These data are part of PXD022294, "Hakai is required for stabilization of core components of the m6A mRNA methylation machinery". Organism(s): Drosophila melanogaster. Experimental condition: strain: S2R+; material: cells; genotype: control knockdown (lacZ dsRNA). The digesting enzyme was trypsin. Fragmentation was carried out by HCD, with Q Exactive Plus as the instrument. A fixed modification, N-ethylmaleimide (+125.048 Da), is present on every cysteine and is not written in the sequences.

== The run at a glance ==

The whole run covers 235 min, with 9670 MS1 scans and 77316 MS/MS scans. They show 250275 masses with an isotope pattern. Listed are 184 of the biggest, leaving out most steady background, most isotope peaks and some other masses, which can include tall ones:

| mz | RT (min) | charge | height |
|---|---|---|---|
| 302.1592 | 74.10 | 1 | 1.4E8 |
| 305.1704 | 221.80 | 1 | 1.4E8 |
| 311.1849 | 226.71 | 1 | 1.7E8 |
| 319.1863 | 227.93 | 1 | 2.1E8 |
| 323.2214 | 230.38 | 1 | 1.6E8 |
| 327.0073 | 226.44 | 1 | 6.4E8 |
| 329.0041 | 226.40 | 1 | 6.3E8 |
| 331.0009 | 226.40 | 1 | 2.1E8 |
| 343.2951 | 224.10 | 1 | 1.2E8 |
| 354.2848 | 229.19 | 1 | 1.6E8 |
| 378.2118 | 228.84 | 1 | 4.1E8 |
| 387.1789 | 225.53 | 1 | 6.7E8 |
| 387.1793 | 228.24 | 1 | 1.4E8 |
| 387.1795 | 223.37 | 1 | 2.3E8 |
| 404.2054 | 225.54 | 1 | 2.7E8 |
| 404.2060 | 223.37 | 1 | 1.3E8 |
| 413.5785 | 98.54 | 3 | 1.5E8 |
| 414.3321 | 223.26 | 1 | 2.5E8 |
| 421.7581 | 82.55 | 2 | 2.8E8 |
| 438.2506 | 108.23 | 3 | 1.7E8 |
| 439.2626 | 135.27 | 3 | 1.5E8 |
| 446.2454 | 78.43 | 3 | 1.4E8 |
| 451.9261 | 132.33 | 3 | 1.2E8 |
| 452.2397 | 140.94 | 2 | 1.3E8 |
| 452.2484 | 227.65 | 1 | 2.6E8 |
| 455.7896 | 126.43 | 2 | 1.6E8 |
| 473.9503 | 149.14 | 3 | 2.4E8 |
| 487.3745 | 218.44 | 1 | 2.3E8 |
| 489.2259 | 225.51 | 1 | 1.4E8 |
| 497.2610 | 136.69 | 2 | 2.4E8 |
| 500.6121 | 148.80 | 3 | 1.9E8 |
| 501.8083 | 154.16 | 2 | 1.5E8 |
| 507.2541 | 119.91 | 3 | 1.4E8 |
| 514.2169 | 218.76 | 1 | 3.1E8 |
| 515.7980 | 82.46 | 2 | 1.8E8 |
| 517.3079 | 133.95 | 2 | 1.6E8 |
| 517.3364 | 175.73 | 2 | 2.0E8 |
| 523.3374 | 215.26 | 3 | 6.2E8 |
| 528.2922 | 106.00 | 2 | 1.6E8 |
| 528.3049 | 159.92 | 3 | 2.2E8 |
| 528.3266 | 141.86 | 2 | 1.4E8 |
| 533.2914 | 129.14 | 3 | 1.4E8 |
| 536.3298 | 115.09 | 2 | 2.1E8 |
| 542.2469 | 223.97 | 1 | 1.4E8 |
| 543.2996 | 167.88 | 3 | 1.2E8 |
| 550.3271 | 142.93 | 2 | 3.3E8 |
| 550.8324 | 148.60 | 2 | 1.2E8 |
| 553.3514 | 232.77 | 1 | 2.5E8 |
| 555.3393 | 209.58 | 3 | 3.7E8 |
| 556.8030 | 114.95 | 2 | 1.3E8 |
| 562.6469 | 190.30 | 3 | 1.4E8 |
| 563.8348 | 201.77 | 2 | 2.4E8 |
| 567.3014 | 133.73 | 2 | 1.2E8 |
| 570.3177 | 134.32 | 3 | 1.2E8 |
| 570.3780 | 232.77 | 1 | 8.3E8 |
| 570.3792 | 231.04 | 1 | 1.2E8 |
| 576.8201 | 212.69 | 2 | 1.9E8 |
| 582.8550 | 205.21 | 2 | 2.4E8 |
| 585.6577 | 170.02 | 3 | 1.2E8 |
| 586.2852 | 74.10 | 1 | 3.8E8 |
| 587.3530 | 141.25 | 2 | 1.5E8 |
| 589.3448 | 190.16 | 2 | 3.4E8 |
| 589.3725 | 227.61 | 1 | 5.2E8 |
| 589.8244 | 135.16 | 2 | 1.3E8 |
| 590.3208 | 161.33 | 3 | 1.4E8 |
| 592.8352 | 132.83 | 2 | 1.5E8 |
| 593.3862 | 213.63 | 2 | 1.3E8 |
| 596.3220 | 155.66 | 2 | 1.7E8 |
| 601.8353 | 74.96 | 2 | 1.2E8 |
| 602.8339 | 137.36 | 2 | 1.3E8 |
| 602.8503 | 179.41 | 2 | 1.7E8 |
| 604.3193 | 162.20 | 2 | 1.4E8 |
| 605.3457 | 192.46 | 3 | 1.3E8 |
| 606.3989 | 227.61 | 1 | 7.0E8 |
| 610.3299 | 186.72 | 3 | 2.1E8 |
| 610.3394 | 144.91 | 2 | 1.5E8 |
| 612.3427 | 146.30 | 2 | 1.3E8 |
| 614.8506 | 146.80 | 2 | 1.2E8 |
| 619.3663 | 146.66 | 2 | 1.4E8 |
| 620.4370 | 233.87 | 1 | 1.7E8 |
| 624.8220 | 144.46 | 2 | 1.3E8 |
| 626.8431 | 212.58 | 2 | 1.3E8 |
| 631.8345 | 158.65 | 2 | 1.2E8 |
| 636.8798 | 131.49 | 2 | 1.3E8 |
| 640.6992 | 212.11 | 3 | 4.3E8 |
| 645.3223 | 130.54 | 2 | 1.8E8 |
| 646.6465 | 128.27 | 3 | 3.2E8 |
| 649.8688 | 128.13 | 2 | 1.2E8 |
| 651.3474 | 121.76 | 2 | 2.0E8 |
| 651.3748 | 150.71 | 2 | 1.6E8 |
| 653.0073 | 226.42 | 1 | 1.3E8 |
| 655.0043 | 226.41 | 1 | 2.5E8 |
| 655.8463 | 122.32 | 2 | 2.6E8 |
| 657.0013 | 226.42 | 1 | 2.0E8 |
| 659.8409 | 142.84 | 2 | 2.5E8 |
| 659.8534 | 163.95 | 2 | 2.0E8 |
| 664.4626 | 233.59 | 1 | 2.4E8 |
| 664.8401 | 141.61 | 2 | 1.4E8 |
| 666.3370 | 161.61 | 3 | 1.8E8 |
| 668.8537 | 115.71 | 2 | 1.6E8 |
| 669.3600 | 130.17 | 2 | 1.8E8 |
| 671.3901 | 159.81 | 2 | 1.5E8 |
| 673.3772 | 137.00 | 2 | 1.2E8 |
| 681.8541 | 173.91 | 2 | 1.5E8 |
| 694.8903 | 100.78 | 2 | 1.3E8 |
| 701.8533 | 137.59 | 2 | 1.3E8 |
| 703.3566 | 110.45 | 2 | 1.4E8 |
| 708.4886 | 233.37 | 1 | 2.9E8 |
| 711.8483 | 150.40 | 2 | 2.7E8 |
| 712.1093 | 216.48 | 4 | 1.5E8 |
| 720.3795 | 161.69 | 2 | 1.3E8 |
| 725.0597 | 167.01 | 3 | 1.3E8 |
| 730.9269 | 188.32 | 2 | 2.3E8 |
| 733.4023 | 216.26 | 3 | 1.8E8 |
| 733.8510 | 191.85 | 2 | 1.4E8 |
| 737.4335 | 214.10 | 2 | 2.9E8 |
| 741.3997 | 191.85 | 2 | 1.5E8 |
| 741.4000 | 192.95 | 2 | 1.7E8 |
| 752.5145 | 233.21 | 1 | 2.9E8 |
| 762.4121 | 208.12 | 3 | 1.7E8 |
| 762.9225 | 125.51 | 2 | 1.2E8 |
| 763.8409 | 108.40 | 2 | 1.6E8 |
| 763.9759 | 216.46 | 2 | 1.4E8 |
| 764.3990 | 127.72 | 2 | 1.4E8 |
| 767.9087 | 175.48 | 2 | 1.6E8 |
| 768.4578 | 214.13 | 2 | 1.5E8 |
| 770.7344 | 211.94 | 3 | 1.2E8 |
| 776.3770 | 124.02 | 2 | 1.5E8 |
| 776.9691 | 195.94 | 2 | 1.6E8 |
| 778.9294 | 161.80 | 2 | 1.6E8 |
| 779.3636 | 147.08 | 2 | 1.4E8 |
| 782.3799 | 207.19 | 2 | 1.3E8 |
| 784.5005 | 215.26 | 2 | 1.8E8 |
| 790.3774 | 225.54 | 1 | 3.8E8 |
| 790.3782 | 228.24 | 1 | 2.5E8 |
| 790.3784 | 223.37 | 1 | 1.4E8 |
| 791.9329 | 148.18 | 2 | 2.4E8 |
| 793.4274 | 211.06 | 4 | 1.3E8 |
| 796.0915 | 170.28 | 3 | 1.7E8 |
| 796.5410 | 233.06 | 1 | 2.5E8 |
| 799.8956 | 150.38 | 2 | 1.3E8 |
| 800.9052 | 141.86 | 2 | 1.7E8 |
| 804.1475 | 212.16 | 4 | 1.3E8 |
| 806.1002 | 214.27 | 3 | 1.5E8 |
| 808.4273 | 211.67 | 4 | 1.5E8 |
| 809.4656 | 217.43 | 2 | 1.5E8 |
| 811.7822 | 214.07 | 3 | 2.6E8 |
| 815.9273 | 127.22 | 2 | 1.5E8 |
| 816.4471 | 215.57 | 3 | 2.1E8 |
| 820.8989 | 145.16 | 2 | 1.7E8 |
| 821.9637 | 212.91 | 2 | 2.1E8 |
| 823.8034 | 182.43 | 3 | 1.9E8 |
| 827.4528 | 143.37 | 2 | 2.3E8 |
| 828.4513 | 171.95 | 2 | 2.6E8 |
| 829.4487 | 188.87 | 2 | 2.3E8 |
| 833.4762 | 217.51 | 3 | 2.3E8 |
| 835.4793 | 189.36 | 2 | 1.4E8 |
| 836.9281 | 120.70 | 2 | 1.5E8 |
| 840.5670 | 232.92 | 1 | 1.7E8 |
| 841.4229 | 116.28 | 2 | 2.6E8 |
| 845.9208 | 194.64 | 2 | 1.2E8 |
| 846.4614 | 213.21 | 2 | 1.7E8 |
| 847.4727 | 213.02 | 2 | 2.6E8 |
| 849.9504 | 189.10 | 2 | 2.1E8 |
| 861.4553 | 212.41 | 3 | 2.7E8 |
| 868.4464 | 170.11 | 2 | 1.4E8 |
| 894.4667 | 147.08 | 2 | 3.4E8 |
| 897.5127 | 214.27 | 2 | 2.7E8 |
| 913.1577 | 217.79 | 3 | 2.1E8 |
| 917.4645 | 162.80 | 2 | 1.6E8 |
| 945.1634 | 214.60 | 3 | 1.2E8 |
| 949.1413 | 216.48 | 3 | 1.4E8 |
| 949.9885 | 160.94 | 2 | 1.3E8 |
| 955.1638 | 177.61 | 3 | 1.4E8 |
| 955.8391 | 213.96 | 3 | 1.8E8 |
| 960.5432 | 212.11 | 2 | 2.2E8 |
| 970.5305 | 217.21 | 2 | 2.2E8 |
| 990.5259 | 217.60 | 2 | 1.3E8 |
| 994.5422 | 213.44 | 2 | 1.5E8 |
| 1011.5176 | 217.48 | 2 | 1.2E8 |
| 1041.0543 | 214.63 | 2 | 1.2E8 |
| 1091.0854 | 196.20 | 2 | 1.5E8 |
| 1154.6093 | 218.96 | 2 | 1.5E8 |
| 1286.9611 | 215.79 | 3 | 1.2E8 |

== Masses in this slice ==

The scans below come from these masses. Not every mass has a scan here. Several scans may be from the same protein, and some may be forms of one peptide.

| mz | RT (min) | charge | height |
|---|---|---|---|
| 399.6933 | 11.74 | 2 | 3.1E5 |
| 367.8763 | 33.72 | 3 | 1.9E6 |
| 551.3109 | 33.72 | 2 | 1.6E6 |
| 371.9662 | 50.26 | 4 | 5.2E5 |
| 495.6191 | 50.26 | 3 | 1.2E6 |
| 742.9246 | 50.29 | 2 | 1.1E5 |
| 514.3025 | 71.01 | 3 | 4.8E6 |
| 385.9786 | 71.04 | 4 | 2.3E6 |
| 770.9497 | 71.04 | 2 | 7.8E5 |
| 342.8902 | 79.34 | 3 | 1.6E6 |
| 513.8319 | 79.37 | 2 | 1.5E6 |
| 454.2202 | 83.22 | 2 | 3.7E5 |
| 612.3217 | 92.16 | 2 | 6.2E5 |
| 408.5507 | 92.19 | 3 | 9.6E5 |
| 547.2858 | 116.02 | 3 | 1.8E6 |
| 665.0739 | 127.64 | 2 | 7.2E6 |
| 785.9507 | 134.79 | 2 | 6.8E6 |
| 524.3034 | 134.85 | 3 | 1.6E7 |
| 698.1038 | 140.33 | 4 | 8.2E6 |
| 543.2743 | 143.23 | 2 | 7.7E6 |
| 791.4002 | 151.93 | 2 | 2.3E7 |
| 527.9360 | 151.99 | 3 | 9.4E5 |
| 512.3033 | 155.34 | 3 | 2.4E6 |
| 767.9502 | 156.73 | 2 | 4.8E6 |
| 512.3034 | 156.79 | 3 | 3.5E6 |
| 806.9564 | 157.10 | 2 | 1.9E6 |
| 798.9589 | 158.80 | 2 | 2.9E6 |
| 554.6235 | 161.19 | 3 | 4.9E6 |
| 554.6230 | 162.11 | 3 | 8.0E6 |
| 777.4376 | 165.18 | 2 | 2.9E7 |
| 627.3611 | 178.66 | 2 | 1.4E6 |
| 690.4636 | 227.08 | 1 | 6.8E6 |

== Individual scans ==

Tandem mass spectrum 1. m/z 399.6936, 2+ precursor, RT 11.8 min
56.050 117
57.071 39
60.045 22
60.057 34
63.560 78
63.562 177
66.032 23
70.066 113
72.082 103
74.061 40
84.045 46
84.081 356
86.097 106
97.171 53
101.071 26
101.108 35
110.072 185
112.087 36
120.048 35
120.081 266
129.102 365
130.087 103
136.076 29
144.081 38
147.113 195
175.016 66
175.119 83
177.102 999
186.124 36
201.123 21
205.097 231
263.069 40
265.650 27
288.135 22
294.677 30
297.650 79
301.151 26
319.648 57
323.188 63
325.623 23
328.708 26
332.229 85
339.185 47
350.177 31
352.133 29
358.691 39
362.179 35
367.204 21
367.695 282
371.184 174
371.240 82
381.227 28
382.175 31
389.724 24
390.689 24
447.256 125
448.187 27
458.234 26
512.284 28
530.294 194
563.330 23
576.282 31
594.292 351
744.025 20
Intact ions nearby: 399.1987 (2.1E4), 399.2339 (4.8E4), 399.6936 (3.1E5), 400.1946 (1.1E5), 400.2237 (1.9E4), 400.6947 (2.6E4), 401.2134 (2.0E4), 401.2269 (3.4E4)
Annotation: 147.11 y1, 332.23 y3, 447.26 y4, 594.29 y5, 297.65 y5 2+, 371.18 y6 2+, 205.10 b2, 352.13 b3, 129.10 y1-H2O, 130.09 y1-NH3, 530.29 y5-CH4SO, 576.28 y5-H2O, 265.65 y5-CH4SO 2+, 339.19 y6-CH4SO 2+, 362.18 y6-H2O 2+, 288.14 b3-CH4SO, 177.10 a2, 367.70 p-CH4SO 2+, 390.69 p-H2O 2+, 186.12 internal GK, 263.07 internal M[Oxidation]D, 301.15 internal DGK, 448.19 internal M[Oxidation]DGK, 84.08 K-NH3 immonium, 101.11 K immonium, 120.08 F immonium
ID: GFM[Oxidation]DGKK (99%)

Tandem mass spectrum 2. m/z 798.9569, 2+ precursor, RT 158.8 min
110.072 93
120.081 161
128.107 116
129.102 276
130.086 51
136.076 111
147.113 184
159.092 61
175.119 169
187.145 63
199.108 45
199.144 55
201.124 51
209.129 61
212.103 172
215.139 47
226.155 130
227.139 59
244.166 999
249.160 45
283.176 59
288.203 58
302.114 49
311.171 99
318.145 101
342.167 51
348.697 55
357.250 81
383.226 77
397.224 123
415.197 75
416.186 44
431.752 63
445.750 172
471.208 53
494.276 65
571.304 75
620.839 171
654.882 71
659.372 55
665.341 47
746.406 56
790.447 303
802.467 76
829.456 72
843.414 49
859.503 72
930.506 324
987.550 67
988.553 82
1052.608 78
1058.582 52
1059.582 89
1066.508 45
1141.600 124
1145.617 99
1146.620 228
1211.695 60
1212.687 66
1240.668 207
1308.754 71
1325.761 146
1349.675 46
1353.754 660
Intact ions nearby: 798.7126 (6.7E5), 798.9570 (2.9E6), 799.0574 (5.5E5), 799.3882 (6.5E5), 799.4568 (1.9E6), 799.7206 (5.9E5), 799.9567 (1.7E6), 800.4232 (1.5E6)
Annotation: 147.11 y1, 244.17 y2, 357.25 y3, 829.46 b6, 930.51 b7, 1141.60 b9, 571.30 b9 2+, 1240.67 b10, 620.84 b10 2+, 1353.75 b11, 129.10 y1-H2O, 130.09 y1-NH3, 226.16 y2-H2O, 227.14 y2-NH3, 1325.76 a11, 790.45 p-NH3 2+, 187.15 internal LT-CO, 199.11 internal TP, 212.10 internal PN, 215.14 internal LT, 311.17 internal PNV, 136.08 Y immonium
ID: [Delta:H(2)C(2)]-QRYELLTPNVIPK (85%)

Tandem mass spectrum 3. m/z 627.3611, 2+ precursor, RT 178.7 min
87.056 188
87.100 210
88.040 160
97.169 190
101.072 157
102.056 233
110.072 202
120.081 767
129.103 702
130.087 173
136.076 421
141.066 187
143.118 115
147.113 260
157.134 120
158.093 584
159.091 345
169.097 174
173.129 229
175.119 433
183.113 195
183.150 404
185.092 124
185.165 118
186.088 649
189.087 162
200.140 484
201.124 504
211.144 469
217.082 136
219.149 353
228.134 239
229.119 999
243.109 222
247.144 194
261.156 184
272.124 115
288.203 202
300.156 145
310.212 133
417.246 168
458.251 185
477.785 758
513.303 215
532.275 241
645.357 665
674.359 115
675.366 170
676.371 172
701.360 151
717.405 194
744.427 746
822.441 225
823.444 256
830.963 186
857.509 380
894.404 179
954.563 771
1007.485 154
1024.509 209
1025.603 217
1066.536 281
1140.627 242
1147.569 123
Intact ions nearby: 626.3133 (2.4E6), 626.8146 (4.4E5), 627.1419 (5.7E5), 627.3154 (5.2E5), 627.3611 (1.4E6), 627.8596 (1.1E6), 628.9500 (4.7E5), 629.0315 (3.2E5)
Annotation: 175.12 y1, 288.20 y2, 417.25 y3, 532.28 y4, 645.36 y5, 744.43 y6, 857.51 y7, 954.56 y8, 477.79 y8 2+, 1025.60 y9, 513.30 y9 2+, 1140.63 y10, 229.12 b2, 300.16 b3, 158.09 y1-NH3, 201.12 a2, 310.21 internal PLV, 88.04 D immonium
ID: IDAPLVLDQ[Deamidated]LR (99%)

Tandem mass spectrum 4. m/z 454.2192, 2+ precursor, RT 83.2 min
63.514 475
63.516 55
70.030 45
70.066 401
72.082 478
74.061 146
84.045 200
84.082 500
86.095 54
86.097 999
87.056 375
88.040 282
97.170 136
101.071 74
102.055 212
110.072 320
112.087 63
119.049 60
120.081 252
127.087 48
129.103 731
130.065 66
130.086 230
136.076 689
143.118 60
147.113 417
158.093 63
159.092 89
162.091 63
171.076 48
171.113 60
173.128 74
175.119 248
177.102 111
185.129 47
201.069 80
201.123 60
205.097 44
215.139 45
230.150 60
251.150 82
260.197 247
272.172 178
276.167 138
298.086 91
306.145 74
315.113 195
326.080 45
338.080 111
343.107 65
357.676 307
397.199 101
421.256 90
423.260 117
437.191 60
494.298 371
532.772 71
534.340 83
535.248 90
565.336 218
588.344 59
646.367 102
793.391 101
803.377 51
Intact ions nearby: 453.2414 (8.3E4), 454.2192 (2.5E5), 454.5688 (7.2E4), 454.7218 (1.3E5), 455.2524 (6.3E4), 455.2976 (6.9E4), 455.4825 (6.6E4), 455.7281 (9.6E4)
Annotation: 147.11 y1, 260.20 y2, 423.26 y3, 494.30 y4, 565.34 y5, 793.39 y6, 397.20 y6 2+, 343.11 b2, 129.10 y1-H2O, 130.09 y1-NH3, 326.08 b2-NH3, 87.06 a1, 315.11 a2, 306.15 internal AAY, 84.08 K-NH3 immonium, 86.10 L/I immonium, 136.08 Y immonium
ID: NCAAYLK (99%)

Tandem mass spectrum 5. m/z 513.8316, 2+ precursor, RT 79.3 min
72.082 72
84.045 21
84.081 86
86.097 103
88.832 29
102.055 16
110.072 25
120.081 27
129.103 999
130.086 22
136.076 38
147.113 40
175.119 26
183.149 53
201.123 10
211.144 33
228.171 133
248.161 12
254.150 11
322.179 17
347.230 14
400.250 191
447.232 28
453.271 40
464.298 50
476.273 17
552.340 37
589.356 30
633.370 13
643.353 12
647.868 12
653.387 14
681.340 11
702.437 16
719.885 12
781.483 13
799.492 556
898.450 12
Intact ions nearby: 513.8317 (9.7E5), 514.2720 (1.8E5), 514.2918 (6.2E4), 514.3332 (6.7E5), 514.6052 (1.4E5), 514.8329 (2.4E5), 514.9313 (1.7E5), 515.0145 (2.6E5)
Annotation: 147.11 y1, 248.16 y2, 347.23 y3, 476.27 y4, 589.36 y5, 702.44 y6, 799.49 y7, 400.25 y7 2+, 464.30 y8 2+, 228.17 b2, 129.10 y1-H2O, 130.09 y1-NH3, 781.48 y7-H2O, 211.14 b2-NH3, 201.12 internal VT, 453.27 internal PLLE, 552.34 internal PLLEV, 653.39 internal PLLEVT, 72.08 V immonium, 84.05 E-H2O immonium, 84.08 K-NH3 immonium, 86.10 L/I immonium, 102.06 E immonium
ID: VKPLLEVTK (99%)

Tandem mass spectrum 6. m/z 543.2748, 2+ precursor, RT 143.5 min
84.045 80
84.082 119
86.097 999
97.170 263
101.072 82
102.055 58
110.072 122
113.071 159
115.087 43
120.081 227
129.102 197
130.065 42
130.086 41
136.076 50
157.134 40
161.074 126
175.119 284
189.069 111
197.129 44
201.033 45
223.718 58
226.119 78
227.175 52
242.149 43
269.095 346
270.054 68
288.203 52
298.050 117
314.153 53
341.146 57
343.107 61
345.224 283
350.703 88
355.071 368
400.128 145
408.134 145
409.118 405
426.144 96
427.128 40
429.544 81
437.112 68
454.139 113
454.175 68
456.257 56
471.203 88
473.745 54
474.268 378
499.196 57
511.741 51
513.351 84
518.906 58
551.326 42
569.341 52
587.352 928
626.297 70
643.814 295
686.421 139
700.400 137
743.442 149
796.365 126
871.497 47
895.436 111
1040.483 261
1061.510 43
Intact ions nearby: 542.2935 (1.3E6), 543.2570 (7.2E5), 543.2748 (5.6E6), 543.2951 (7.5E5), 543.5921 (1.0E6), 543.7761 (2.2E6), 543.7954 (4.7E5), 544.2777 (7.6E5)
Annotation: 175.12 y1, 288.20 y2, 345.22 y3, 474.27 y4, 587.35 y5, 686.42 y6, 743.44 y7, 343.11 b2, 400.13 b3, 499.20 b4, 456.26 y4-H2O, 569.34 y5-H2O, 471.20 a4, 84.05 E-H2O immonium, 86.10 L/I immonium, 102.06 E immonium
ID: CNGVLEGIR (99%)

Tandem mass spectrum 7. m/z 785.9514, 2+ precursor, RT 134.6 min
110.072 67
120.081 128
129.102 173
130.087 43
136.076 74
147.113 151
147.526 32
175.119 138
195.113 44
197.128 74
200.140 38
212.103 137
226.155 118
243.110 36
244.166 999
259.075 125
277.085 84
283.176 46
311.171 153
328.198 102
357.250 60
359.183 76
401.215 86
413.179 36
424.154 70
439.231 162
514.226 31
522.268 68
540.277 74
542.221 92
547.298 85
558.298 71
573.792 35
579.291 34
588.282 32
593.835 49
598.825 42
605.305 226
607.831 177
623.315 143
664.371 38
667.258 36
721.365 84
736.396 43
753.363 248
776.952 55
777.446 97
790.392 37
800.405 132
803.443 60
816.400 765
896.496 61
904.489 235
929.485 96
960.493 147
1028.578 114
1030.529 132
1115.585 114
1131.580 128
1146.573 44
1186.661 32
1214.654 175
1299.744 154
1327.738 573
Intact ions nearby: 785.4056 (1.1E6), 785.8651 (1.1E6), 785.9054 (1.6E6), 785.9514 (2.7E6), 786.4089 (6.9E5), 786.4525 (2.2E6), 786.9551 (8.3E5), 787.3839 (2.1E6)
Compared with scan 2, the neutral mass is about 26.01 Da lighter. Recurring here: scan 2's y1, y2 and y3. Shifted by that mass, divided by the ion's charge: scan 2's b6 to 803.44, b7 to 904.49, b9 to 1115.59, b9 2+ to 558.30, b10 to 1214.65.
Annotation: 147.11 y1, 244.17 y2, 357.25 y3, 803.44 b6, 904.49 b7, 1115.59 b9, 558.30 b9 2+, 1214.65 b10, 607.83 b10 2+, 1327.74 b11, 664.37 b11 2+, 129.10 y1-H2O, 130.09 y1-NH3, 226.16 y2-H2O, 598.83 b10-H2O 2+, 1186.66 a10, 1299.74 a11, 776.95 p-H2O 2+, 311.17 internal PNV, 136.08 Y immonium, 777.45 p-H2O 2+ isotope
ID: QRYELLTPNVIPK (98%)

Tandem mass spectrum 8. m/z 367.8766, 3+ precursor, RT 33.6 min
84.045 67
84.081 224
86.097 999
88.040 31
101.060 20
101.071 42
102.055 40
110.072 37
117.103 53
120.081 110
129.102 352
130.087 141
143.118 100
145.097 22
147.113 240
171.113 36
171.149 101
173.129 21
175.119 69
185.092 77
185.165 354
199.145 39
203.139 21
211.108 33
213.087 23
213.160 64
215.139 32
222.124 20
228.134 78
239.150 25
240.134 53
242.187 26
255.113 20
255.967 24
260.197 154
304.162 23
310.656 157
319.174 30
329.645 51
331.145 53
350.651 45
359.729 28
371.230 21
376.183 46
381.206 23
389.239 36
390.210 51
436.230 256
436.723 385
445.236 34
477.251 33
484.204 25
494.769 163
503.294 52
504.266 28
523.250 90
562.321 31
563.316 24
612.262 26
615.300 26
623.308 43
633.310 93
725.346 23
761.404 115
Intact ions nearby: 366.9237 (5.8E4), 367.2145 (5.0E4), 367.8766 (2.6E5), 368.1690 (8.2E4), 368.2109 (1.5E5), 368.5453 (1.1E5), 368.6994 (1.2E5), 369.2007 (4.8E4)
Annotation: 147.11 y1, 260.20 y2, 389.24 y3, 504.27 y4, 633.31 y5, 761.40 y6, 381.21 y6 2+, 445.24 y7 2+, 494.77 y8 2+, 213.16 b2, 129.10 y1-H2O, 130.09 y1-NH3, 242.19 y2-H2O, 371.23 y3-H2O, 615.30 y5-H2O, 436.23 y7-H2O 2+, 436.72 y7-NH3 2+, 185.17 a2, 228.13 internal VQ, 84.05 E-H2O immonium, 84.08 K-NH3 immonium, 86.10 L/I immonium, 88.04 D immonium, 101.07 Q immonium, 102.06 E immonium
ID: LVQKEDELK (99%)

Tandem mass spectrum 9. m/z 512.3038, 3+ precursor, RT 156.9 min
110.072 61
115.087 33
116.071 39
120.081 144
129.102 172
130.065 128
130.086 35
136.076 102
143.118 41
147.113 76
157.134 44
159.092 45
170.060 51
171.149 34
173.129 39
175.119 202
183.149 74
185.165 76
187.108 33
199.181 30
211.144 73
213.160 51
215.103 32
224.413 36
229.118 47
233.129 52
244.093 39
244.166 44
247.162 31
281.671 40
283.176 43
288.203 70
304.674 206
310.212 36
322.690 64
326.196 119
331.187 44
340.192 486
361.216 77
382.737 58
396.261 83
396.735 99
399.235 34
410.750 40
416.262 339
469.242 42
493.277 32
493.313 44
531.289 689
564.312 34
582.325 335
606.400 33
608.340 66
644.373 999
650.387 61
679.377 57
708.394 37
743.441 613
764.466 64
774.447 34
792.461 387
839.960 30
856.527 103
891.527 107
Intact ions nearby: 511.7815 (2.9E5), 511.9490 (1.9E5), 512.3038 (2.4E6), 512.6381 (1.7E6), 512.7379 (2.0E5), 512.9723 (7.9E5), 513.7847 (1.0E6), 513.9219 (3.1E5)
Annotation: 175.12 y1, 288.20 y2, 416.26 y3, 531.29 y4, 644.37 y5, 322.69 y5 2+, 743.44 y6, 856.53 y7, 283.18 b3, 396.26 b4, 582.33 b6, 679.38 b7, 340.19 b7 2+, 792.46 b8, 396.74 b8 2+, 891.53 b9, 399.24 y3-NH3, 493.28 b5-H2O, 564.31 b6-H2O, 331.19 b7-H2O 2+, 774.45 b8-H2O, 764.47 a8, 183.15 internal PL-CO, 185.17 internal LV-CO, 211.14 internal PL, 213.16 internal LV, 229.12 internal ID, 244.09 internal DQ, 310.21 internal PLV
ID: [Delta:H(2)C(2)]-AGKIDAPLVLDQLR (85%)

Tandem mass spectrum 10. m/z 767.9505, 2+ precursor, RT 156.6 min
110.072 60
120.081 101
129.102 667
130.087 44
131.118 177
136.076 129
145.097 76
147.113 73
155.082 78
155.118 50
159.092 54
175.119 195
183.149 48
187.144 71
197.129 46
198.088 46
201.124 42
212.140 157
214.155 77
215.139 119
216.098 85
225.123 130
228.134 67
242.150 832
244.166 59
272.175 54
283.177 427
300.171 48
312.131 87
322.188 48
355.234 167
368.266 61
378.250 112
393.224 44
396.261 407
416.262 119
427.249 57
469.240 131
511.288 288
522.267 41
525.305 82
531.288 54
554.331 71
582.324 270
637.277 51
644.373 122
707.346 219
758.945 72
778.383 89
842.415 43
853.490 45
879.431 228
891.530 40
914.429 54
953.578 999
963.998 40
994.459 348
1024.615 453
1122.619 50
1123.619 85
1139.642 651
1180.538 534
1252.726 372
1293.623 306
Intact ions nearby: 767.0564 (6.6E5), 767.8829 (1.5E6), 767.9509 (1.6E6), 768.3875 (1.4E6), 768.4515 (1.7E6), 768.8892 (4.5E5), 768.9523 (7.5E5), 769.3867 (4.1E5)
The same neutral mass as scan 9, at another charge and at about the same time. Shared peaks include that scan's b3, b4, b6, b9, y1, y3, y4 and y5.
Annotation: 175.12 y1, 416.26 y3, 531.29 y4, 644.37 y5, 953.58 y8, 1024.62 y9, 1139.64 y10, 1252.73 y11, 155.08 b2, 283.18 b3, 396.26 b4, 511.29 b5, 582.32 b6, 891.53 b9, 1122.62 y10-NH3, 378.25 b4-H2O, 368.27 a4, 554.33 a6, 758.95 p-H2O 2+, 214.16 internal QL-CO, 242.15 internal QL
ID: [Delta:H(2)C(2)]-AGKIDAPLVLDQLR (90%)

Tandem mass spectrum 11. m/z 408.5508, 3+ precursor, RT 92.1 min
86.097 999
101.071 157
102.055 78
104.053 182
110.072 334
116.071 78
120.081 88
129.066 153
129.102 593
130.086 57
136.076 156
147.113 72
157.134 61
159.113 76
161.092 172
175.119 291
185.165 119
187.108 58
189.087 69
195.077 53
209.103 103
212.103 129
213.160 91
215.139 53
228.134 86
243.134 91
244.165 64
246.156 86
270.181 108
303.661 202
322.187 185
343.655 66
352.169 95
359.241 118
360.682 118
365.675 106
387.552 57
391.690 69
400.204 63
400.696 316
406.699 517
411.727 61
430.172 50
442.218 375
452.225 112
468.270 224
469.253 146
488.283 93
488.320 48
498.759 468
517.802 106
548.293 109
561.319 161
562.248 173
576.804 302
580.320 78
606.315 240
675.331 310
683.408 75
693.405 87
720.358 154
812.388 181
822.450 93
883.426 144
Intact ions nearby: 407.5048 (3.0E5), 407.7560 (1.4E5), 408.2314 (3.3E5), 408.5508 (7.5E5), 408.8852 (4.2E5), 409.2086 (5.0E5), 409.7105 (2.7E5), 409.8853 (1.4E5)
Annotation: 175.12 y1, 562.25 y4, 675.33 y5, 812.39 y6, 406.70 y6 2+, 883.43 y7, 442.22 y7 2+, 498.76 y8 2+, 548.29 y9 2+, 576.80 y10 2+, 129.07 b2, 228.13 b3, 101.07 a2, 185.17 internal VL-CO, 209.10 internal AH, 213.16 internal VL, 215.14 internal LE-CO, 243.13 internal LE, 270.18 internal GVL, 322.19 internal LAH, 86.10 L/I immonium, 102.06 E immonium, 110.07 H immonium
ID: AGVLAHLEEER (99%)

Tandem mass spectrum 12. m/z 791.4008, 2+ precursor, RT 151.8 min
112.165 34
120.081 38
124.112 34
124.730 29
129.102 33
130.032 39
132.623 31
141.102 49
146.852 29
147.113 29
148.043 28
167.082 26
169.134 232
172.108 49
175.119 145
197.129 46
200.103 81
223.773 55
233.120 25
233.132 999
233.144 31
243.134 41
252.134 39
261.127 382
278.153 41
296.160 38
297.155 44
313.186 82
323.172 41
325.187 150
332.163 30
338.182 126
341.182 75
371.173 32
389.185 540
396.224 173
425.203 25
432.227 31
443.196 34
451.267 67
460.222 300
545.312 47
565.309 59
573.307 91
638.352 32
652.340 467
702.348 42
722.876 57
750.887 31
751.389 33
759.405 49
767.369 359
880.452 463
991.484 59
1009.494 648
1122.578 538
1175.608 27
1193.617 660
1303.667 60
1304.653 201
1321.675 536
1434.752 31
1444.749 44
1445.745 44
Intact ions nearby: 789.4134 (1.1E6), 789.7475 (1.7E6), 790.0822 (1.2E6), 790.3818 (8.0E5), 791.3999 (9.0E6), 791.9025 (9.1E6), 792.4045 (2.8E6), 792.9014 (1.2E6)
Annotation: 175.12 y1, 338.18 y2, 451.27 y3, 565.31 y4, 652.34 y5, 767.37 y6, 880.45 y7, 1009.49 y8, 1122.58 y9, 1193.62 y10, 1321.68 y11, 1434.75 y12, 261.13 b2, 389.19 b3, 460.22 b4, 573.31 b5, 702.35 b6, 991.48 y8-H2O, 1175.61 y10-H2O, 1303.67 y11-H2O, 1304.65 y11-NH3, 197.13 b2-CH4SO, 325.19 b3-CH4SO, 371.17 b3-H2O, 396.22 b4-CH4SO, 443.20 b4-NH3, 638.35 b6-CH4SO, 233.13 a2, 432.23 a4, 545.31 a5, 759.41 p-CH4SO 2+, 172.11 internal QA-CO, 200.10 internal QA, 243.13 internal LE, 313.19 internal IQA
ID: M[Oxidation]IQALELDSNLYR (99%)

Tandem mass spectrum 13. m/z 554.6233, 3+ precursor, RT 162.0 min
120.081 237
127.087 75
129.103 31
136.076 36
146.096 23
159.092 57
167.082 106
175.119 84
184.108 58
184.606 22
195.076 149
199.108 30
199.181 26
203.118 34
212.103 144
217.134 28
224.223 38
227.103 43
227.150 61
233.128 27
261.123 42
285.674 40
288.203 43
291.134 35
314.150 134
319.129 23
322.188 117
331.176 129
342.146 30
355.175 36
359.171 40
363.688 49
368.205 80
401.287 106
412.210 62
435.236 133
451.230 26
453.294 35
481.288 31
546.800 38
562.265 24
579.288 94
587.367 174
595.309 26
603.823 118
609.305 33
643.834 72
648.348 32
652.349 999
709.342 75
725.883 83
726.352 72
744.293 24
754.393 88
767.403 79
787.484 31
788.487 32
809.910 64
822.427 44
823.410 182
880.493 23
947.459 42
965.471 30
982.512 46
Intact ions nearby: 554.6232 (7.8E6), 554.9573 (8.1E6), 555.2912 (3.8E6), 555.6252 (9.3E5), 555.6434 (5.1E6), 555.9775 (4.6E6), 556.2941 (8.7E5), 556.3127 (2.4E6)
Annotation: 175.12 y1, 322.19 y2, 451.23 y3, 579.29 y4, 726.35 y5, 823.41 y6, 412.21 y6 2+, 546.80 y8 2+, 603.82 y9 2+, 652.35 y10 2+, 435.24 y10 3+, 725.88 y11 2+, 754.39 y12 2+, 212.10 b2, 359.17 b3, 363.69 b6 2+, 562.27 y4-NH3, 595.31 y9-NH3 2+, 643.83 y10-NH3 2+, 195.08 b2-NH3, 342.15 b3-NH3, 709.34 b6-NH3, 355.18 b6-NH3 2+, 822.43 b7-NH3, 127.09 a1, 184.11 a2, 331.18 a3, 368.21 internal PNR, 481.29 internal PNRI, 120.08 F immonium
ID: [Delta:H(2)C(2)]-QGFPNRIPFQEFR (85%)

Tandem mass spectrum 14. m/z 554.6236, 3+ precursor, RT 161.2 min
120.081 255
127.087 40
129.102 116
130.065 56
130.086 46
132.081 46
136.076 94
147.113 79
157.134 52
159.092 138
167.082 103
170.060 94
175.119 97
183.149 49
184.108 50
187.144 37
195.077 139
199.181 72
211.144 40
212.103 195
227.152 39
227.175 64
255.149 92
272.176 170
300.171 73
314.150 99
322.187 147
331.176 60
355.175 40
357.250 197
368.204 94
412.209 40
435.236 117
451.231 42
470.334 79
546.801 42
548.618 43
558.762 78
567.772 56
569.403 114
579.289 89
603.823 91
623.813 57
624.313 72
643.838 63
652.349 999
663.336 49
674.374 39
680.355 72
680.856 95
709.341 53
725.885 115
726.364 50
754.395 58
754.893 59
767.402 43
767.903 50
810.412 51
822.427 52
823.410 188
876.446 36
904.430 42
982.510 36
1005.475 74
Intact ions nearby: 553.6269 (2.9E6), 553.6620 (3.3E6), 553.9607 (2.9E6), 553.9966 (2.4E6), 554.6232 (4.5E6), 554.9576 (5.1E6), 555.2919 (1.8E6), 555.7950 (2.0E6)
The same precursor as scan 13. The peaks in common include scan 13's y6, y6 2+, y8 2+, y9 2+, y10 2+, y10 3+, y11 2+ and y12 2+.
Annotation: 175.12 y1, 322.19 y2, 451.23 y3, 579.29 y4, 823.41 y6, 412.21 y6 2+, 546.80 y8 2+, 603.82 y9 2+, 652.35 y10 2+, 435.24 y10 3+, 725.89 y11 2+, 754.40 y12 2+, 212.10 b2, 726.36 b6, 643.84 y10-NH3 2+, 195.08 b2-NH3, 709.34 b6-NH3, 355.18 b6-NH3 2+, 822.43 b7-NH3, 127.09 a1, 184.11 a2, 331.18 a3, 548.62 p-H2O 3+, 183.15 internal IP-CO, 211.14 internal IP, 368.20 internal PNR, 120.08 F immonium, 754.89 y12 2+ isotope
ID: [Delta:H(2)C(2)]-QGFPNRIPFQEFR (85%)

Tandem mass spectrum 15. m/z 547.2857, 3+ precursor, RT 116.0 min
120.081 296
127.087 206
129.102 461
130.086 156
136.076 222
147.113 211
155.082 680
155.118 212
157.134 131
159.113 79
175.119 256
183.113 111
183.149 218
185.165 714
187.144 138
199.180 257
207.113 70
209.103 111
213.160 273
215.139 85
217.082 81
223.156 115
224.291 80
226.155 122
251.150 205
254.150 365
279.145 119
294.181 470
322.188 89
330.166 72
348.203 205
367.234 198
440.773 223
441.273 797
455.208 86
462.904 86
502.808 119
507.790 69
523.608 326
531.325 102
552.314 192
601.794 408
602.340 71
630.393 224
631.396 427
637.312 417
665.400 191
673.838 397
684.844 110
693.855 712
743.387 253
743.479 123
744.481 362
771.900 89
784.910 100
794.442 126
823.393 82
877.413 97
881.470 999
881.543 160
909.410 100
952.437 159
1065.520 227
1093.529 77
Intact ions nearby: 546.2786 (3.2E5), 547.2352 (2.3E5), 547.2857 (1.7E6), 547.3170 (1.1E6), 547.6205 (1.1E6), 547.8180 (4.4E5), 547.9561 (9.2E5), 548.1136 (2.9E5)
Annotation: 147.11 y1, 294.18 y2, 823.39 y6, 952.44 y7, 1065.52 y8, 601.79 y9 2+, 637.31 y10 2+, 693.86 y11 2+, 462.90 y11 3+, 743.39 y12 2+, 771.90 y13 2+, 155.08 b2, 254.15 b3, 367.23 b4, 673.84 b12 2+, 129.10 y1-H2O, 130.09 y1-NH3, 684.84 y11-H2O 2+, 127.09 a2, 226.16 a3, 322.19 internal LAH, 120.08 F immonium
ID: [Delta:H(2)C(2)]-AGVLAHLEEERDFK (85%)

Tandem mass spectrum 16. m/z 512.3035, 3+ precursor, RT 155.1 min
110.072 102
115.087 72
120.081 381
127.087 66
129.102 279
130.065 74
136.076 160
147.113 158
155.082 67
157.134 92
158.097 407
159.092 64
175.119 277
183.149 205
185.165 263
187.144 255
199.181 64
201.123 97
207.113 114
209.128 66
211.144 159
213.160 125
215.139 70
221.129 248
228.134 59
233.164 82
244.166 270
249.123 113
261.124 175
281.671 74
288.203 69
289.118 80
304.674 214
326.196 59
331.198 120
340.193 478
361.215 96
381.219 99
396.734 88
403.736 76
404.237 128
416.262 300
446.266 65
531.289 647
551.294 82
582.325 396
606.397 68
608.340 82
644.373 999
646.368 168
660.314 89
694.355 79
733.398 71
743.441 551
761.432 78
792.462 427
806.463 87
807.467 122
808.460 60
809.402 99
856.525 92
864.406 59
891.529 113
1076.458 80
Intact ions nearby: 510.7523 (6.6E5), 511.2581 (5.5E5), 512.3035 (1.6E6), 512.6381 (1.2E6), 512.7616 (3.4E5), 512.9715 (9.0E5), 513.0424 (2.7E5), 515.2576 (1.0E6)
The same precursor as scan 9, but 2 min earlier. Recurring here: scan 9's b9, y1, y2, y3, y4, y5, y6 and y7.
Annotation: 175.12 y1, 288.20 y2, 416.26 y3, 531.29 y4, 644.37 y5, 743.44 y6, 856.53 y7, 155.08 b2, 582.33 b6, 340.19 b7 2+, 792.46 b8, 396.73 b8 2+, 891.53 b9, 446.27 b9 2+, 127.09 a2, 183.15 internal PL-CO, 185.17 internal LV-CO, 211.14 internal PL, 213.16 internal LV
ID: [Delta:H(2)C(2)]-AGKIDAPLVLDQLR (75%)

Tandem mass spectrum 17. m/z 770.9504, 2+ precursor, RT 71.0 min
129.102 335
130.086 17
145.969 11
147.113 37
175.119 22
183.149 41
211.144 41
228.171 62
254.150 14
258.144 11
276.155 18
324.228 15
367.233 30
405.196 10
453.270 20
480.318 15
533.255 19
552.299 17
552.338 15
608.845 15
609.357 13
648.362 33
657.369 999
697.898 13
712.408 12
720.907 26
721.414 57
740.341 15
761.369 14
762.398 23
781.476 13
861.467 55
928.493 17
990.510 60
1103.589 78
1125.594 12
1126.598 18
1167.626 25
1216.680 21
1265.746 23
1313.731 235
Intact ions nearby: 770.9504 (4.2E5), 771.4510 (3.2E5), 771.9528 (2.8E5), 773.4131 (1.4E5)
Relative to scan 5, the neutral mass is about 514.24 Da heavier. The peaks in common include that scan's b2 and y1. Moved by the same mass: scan 5's y2 to 762.40 (y6 here), y3 to 861.47 (y7 here), y4 to 990.51 (y8 here), y5 to 1103.59 (y9 here), y6 to 1216.68 (y10 here).
Annotation: 147.11 y1, 276.16 y2, 405.20 y3, 533.26 y4, 762.40 y6, 861.47 y7, 990.51 y8, 1103.59 y9, 552.30 y9 2+, 1216.68 y10, 608.85 y10 2+, 1313.73 y11, 657.37 y11 2+, 721.41 y12 2+, 228.17 b2, 1265.75 b11, 697.90 b12 2+, 129.10 y1-H2O, 130.09 y1-NH3, 258.14 y2-H2O, 648.36 y11-H2O 2+, 712.41 y12-H2O 2+, 211.14 b2-NH3, 324.23 internal PLL, 453.27 internal PLLE, 552.34 internal PLLEV
ID: VKPLLEVTKQEEK (99%)

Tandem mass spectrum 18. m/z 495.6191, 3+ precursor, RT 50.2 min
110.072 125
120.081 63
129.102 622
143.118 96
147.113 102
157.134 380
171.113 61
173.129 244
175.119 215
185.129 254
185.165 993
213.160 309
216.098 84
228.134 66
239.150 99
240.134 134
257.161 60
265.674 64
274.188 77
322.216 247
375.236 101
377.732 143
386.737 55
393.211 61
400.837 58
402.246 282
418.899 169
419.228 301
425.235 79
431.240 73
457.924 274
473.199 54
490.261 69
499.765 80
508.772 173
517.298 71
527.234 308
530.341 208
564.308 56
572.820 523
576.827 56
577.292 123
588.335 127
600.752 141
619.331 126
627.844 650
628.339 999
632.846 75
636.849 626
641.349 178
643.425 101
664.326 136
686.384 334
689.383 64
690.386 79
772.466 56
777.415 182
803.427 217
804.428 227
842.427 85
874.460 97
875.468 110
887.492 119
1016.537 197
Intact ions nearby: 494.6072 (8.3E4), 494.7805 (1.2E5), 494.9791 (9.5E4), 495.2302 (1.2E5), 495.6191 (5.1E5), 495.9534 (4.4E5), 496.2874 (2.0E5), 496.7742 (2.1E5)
Relative to scan 8, the neutral mass is about 383.23 Da heavier. Recurring here: scan 8's b2. Moved by the same mass: scan 8's y1 to 530.34 (y4 here), y2 to 643.43 (y5 here), y3 to 772.47 (y6 here), y4 to 887.49 (y7 here), y5 to 1016.54 (y8 here).
Annotation: 175.12 y1, 274.19 y2, 402.25 y3, 530.34 y4, 265.67 y4 2+, 643.43 y5, 322.22 y5 2+, 772.47 y6, 386.74 y6 2+, 887.49 y7, 1016.54 y8, 508.77 y8 2+, 572.82 y9 2+, 636.85 y10 2+, 686.38 y11 2+, 457.92 y11 3+, 213.16 b2, 842.43 b7, 257.16 y2-NH3, 377.73 y6-H2O 2+, 499.77 y8-H2O 2+, 564.31 y9-NH3 2+, 627.84 y10-H2O 2+, 628.34 y10-NH3 2+, 185.17 a2, 228.13 internal VQ
ID: LVQKEDELKQVR (99%)

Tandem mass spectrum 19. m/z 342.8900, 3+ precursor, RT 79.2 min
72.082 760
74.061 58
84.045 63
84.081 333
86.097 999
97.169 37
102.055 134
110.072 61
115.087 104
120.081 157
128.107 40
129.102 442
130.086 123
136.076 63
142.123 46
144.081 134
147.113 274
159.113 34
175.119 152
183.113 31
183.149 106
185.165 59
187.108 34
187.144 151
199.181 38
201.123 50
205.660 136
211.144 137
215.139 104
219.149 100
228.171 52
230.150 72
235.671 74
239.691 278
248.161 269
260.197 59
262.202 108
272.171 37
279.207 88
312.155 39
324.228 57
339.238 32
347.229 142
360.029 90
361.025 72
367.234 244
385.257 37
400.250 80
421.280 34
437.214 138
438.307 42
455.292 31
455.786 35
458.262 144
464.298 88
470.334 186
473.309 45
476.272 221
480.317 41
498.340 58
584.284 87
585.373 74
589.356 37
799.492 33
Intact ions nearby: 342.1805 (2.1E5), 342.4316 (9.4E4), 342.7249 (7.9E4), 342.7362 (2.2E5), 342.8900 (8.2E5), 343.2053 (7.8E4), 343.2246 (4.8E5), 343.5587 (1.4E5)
The same neutral mass as scan 5, in a different charge state and at about the same time. Recurring here: scan 5's y1, y2, y3, y4, y5, y7, y7 2+ and y8 2+.
Annotation: 147.11 y1, 74.06 y1 2+, 248.16 y2, 347.23 y3, 476.27 y4, 589.36 y5, 799.49 y7, 400.25 y7 2+, 464.30 y8 2+, 228.17 b2, 438.31 b4, 129.10 y1-H2O, 130.09 y1-NH3, 230.15 y2-H2O, 458.26 y4-H2O, 455.29 y8-H2O 2+, 455.79 y8-NH3 2+, 211.14 b2-NH3, 421.28 b4-NH3, 183.11 internal VT-H2O, 201.12 internal VT, 324.23 internal PLL, 339.24 internal KPL, 72.08 V immonium, 84.05 E-H2O immonium, 84.08 K-NH3 immonium, 86.10 L/I immonium, 102.06 E immonium
ID: VKPLLEVTK (99%)

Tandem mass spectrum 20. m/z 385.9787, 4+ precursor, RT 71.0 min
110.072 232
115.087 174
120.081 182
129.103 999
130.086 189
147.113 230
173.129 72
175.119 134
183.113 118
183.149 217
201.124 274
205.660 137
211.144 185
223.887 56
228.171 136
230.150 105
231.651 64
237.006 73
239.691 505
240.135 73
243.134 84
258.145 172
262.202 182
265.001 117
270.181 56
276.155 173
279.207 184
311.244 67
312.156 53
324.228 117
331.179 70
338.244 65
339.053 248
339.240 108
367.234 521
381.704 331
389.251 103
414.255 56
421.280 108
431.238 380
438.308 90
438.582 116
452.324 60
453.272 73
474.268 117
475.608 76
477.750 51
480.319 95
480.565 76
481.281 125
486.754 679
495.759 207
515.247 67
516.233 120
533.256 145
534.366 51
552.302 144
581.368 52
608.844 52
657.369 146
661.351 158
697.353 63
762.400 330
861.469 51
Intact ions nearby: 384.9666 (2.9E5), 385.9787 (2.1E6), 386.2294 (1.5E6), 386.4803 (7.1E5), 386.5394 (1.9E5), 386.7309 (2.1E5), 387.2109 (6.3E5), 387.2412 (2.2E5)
Same neutral mass as scan 17, at another charge and at about the same time. Shared peaks include scan 17's y1, y2, y4, y6, y7, y9 2+, y10 2+ and y11 2+.
Annotation: 147.11 y1, 276.16 y2, 533.26 y4, 661.35 y5, 331.18 y5 2+, 762.40 y6, 381.70 y6 2+, 861.47 y7, 431.24 y7 2+, 495.76 y8 2+, 552.30 y9 2+, 608.84 y10 2+, 657.37 y11 2+, 438.58 y11 3+, 481.28 y12 3+, 228.17 b2, 438.31 b4, 129.10 y1-H2O, 130.09 y1-NH3, 258.15 y2-H2O, 515.25 y4-H2O, 516.23 y4-NH3, 486.75 y8-H2O 2+, 211.14 b2-NH3, 421.28 b4-NH3, 534.37 b5-NH3, 173.13 internal VT-CO, 183.11 internal VT-H2O, 201.12 internal VT, 230.15 internal TK, 243.13 internal LE, 324.23 internal PLL, 339.24 internal KPL, 452.32 internal KPLL, 453.27 internal PLLE
ID: VKPLLEVTKQEEK (99%)

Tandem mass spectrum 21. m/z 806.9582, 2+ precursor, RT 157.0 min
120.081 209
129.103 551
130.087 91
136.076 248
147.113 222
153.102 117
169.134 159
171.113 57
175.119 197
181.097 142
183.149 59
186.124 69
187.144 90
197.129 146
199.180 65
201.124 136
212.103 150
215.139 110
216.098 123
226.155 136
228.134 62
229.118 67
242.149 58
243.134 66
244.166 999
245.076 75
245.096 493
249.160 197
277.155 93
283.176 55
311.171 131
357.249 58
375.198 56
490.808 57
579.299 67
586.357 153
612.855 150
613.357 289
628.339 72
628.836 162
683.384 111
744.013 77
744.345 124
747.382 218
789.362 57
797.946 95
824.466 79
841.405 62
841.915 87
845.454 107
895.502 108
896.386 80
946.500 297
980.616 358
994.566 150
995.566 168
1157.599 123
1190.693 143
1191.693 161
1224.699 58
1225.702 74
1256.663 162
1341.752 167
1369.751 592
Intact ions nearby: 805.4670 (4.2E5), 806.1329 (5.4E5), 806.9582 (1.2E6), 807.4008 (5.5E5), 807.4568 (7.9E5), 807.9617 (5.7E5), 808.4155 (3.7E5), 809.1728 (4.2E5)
Relative to scan 7, this peptide measures about 42.01 Da heavier. Recurring here: that scan's y1, y2 and y3. Moved by the same mass, divided by the ion's charge: scan 7's b6 to 845.45, b7 to 946.50, b9 to 1157.60, b9 2+ to 579.30, b10 to 1256.66.
Annotation: 147.11 y1, 244.17 y2, 357.25 y3, 845.45 b6, 946.50 b7, 1157.60 b9, 579.30 b9 2+, 1256.66 b10, 628.84 b10 2+, 1369.75 b11, 129.10 y1-H2O, 130.09 y1-NH3, 226.16 y2-H2O, 1341.75 a11, 797.95 p-H2O 2+, 311.17 internal PNV, 136.08 Y immonium
ID: [Acetyl]-QRYELLTPNVIPK (70%)

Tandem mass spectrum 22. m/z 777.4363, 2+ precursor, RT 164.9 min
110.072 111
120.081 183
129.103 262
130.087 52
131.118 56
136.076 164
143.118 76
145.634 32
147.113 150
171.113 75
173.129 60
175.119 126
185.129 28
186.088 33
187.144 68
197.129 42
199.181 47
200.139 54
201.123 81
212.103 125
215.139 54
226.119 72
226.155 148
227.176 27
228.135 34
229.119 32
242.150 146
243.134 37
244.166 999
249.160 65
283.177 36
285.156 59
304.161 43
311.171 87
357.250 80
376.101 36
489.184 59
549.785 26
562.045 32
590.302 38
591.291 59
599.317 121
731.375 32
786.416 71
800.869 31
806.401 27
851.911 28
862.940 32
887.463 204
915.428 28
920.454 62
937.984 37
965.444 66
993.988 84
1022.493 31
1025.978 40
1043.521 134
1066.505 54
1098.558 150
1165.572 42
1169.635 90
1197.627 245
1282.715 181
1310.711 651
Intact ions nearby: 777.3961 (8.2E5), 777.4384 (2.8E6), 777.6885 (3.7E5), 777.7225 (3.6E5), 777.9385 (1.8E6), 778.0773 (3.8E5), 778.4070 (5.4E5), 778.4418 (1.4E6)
Compared with scan 7, this peptide measures about 17.03 Da lighter. Shared peaks include that scan's y1, y2 and y3. Shifted by that mass, divided by the ion's charge: that scan's b6 to 786.42, b7 to 887.46, b9 to 1098.56, b9 2+ to 549.79, b10 to 1197.63.
Annotation: 147.11 y1, 244.17 y2, 357.25 y3, 786.42 b6, 887.46 b7, 1098.56 b9, 549.79 b9 2+, 1197.63 b10, 599.32 b10 2+, 1310.71 b11, 129.10 y1-H2O, 130.09 y1-NH3, 226.16 y2-H2O, 1169.64 a10, 1282.72 a11, 187.14 internal LT-CO, 197.13 internal LT-H2O, 199.18 internal LL-CO, 212.10 internal PN, 215.14 internal LT, 227.18 internal LL, 243.13 internal EL, 311.17 internal PNV, 136.08 Y immonium
ID: [Gln->pyro-Glu]-QRYELLTPNVIPK (99%)

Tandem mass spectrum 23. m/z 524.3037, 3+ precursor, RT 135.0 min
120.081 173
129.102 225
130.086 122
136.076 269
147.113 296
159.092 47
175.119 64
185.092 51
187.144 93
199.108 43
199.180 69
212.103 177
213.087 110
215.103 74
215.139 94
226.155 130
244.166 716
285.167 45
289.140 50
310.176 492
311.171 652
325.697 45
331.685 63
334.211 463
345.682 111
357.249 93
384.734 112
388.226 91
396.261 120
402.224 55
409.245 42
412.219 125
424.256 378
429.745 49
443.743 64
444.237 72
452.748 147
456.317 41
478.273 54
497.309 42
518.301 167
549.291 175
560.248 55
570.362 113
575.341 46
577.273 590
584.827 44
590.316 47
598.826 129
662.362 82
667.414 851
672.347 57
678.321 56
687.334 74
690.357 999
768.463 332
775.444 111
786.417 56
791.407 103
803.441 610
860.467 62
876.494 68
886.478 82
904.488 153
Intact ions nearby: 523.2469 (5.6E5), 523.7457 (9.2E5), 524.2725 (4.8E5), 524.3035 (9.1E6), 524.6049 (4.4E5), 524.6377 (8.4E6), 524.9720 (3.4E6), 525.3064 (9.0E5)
Same neutral mass as scan 7, in a different charge state and at about the same time. Recurring here: that scan's b6, b7, y1, y2 and y3.
Annotation: 147.11 y1, 244.17 y2, 357.25 y3, 456.32 y4, 570.36 y5, 667.41 y6, 334.21 y6 2+, 768.46 y7, 384.73 y7 2+, 285.17 b2, 577.27 b4, 289.14 b4 2+, 690.36 b5, 345.68 b5 2+, 803.44 b6, 402.22 b6 2+, 904.49 b7, 452.75 b7 2+, 129.10 y1-H2O, 130.09 y1-NH3, 226.16 y2-H2O, 325.70 y6-NH3 2+, 560.25 b4-NH3, 672.35 b5-H2O, 786.42 b6-NH3, 886.48 b7-H2O, 443.74 b7-H2O 2+, 444.24 b7-NH3 2+, 549.29 b9-H2O 2+, 598.83 b10-H2O 2+, 662.36 a5, 775.44 a6, 876.49 a7, 518.30 p-H2O 3+, 187.14 internal LT-CO, 199.11 internal TP, 212.10 internal PN, 215.14 internal LT, 311.17 internal PNV, 412.22 internal TPNV, 424.26 internal PNVI, 136.08 Y immonium
ID: QRYELLTPNVIPK (99%)

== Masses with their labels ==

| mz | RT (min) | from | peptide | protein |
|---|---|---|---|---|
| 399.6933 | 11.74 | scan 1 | GFM[Oxidation]DGKK | zip |
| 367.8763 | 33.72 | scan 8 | LVQKEDELK | zip |
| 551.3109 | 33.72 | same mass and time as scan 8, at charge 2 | LVQKEDELK | zip |
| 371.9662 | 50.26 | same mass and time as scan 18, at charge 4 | LVQKEDELKQVR | zip |
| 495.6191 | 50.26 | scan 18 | LVQKEDELKQVR | zip |
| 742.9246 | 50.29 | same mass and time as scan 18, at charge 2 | LVQKEDELKQVR | zip |
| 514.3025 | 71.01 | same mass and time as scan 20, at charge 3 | VKPLLEVTKQEEK | zip |
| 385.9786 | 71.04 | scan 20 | VKPLLEVTKQEEK | zip |
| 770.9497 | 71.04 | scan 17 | VKPLLEVTKQEEK | zip |
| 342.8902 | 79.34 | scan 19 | VKPLLEVTK | zip |
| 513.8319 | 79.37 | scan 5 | VKPLLEVTK | zip |
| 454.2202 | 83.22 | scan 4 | NCAAYLK | zip |
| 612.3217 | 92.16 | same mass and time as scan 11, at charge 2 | AGVLAHLEEER | zip |
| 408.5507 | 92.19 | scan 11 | AGVLAHLEEER | zip |
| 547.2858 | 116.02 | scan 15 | [Delta:H(2)C(2)]-AGVLAHLEEERDFK | zip |
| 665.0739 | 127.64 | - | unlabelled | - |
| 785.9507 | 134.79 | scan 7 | QRYELLTPNVIPK | zip |
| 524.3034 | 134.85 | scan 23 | QRYELLTPNVIPK | zip |
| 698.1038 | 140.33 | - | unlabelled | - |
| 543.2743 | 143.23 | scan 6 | CNGVLEGIR | zip (or a close relative) |
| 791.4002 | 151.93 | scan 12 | M[Oxidation]IQALELDSNLYR | zip |
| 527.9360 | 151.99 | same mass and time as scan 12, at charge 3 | M[Oxidation]IQALELDSNLYR | zip |
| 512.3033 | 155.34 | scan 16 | [Delta:H(2)C(2)]-AGKIDAPLVLDQLR (uncertain) | zip, if the peptide is right |
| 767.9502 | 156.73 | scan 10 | [Delta:H(2)C(2)]-AGKIDAPLVLDQLR | zip |
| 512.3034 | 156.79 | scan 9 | [Delta:H(2)C(2)]-AGKIDAPLVLDQLR | zip |
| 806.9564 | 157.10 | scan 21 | [Acetyl]-QRYELLTPNVIPK (uncertain) | zip, if the peptide is right |
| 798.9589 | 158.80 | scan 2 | [Delta:H(2)C(2)]-QRYELLTPNVIPK | zip |
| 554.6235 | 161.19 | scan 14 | [Delta:H(2)C(2)]-QGFPNRIPFQEFR | zip |
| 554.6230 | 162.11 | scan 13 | [Delta:H(2)C(2)]-QGFPNRIPFQEFR | zip |
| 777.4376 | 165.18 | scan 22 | [Gln->pyro-Glu]-QRYELLTPNVIPK | zip |
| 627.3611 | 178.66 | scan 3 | IDAPLVLDQ[Deamidated]LR | zip |
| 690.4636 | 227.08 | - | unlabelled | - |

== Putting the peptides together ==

- Scans 1, 2, 3, 4, 5, 6, 7, 8, 9, 10, 11, 12, 13, 14, 15, 17, 18, 19, 20, 22 and 23: 14 peptides of Myosin heavy chain, non-muscle (zip, Q99323). These scans cover residues 771-793, 797-829, 834-846, 856-869, 906-912 and 925-949 of its 2057 residues. 1 of the peptides could also come from a close relative. Scans 16 and 21 may belong here too.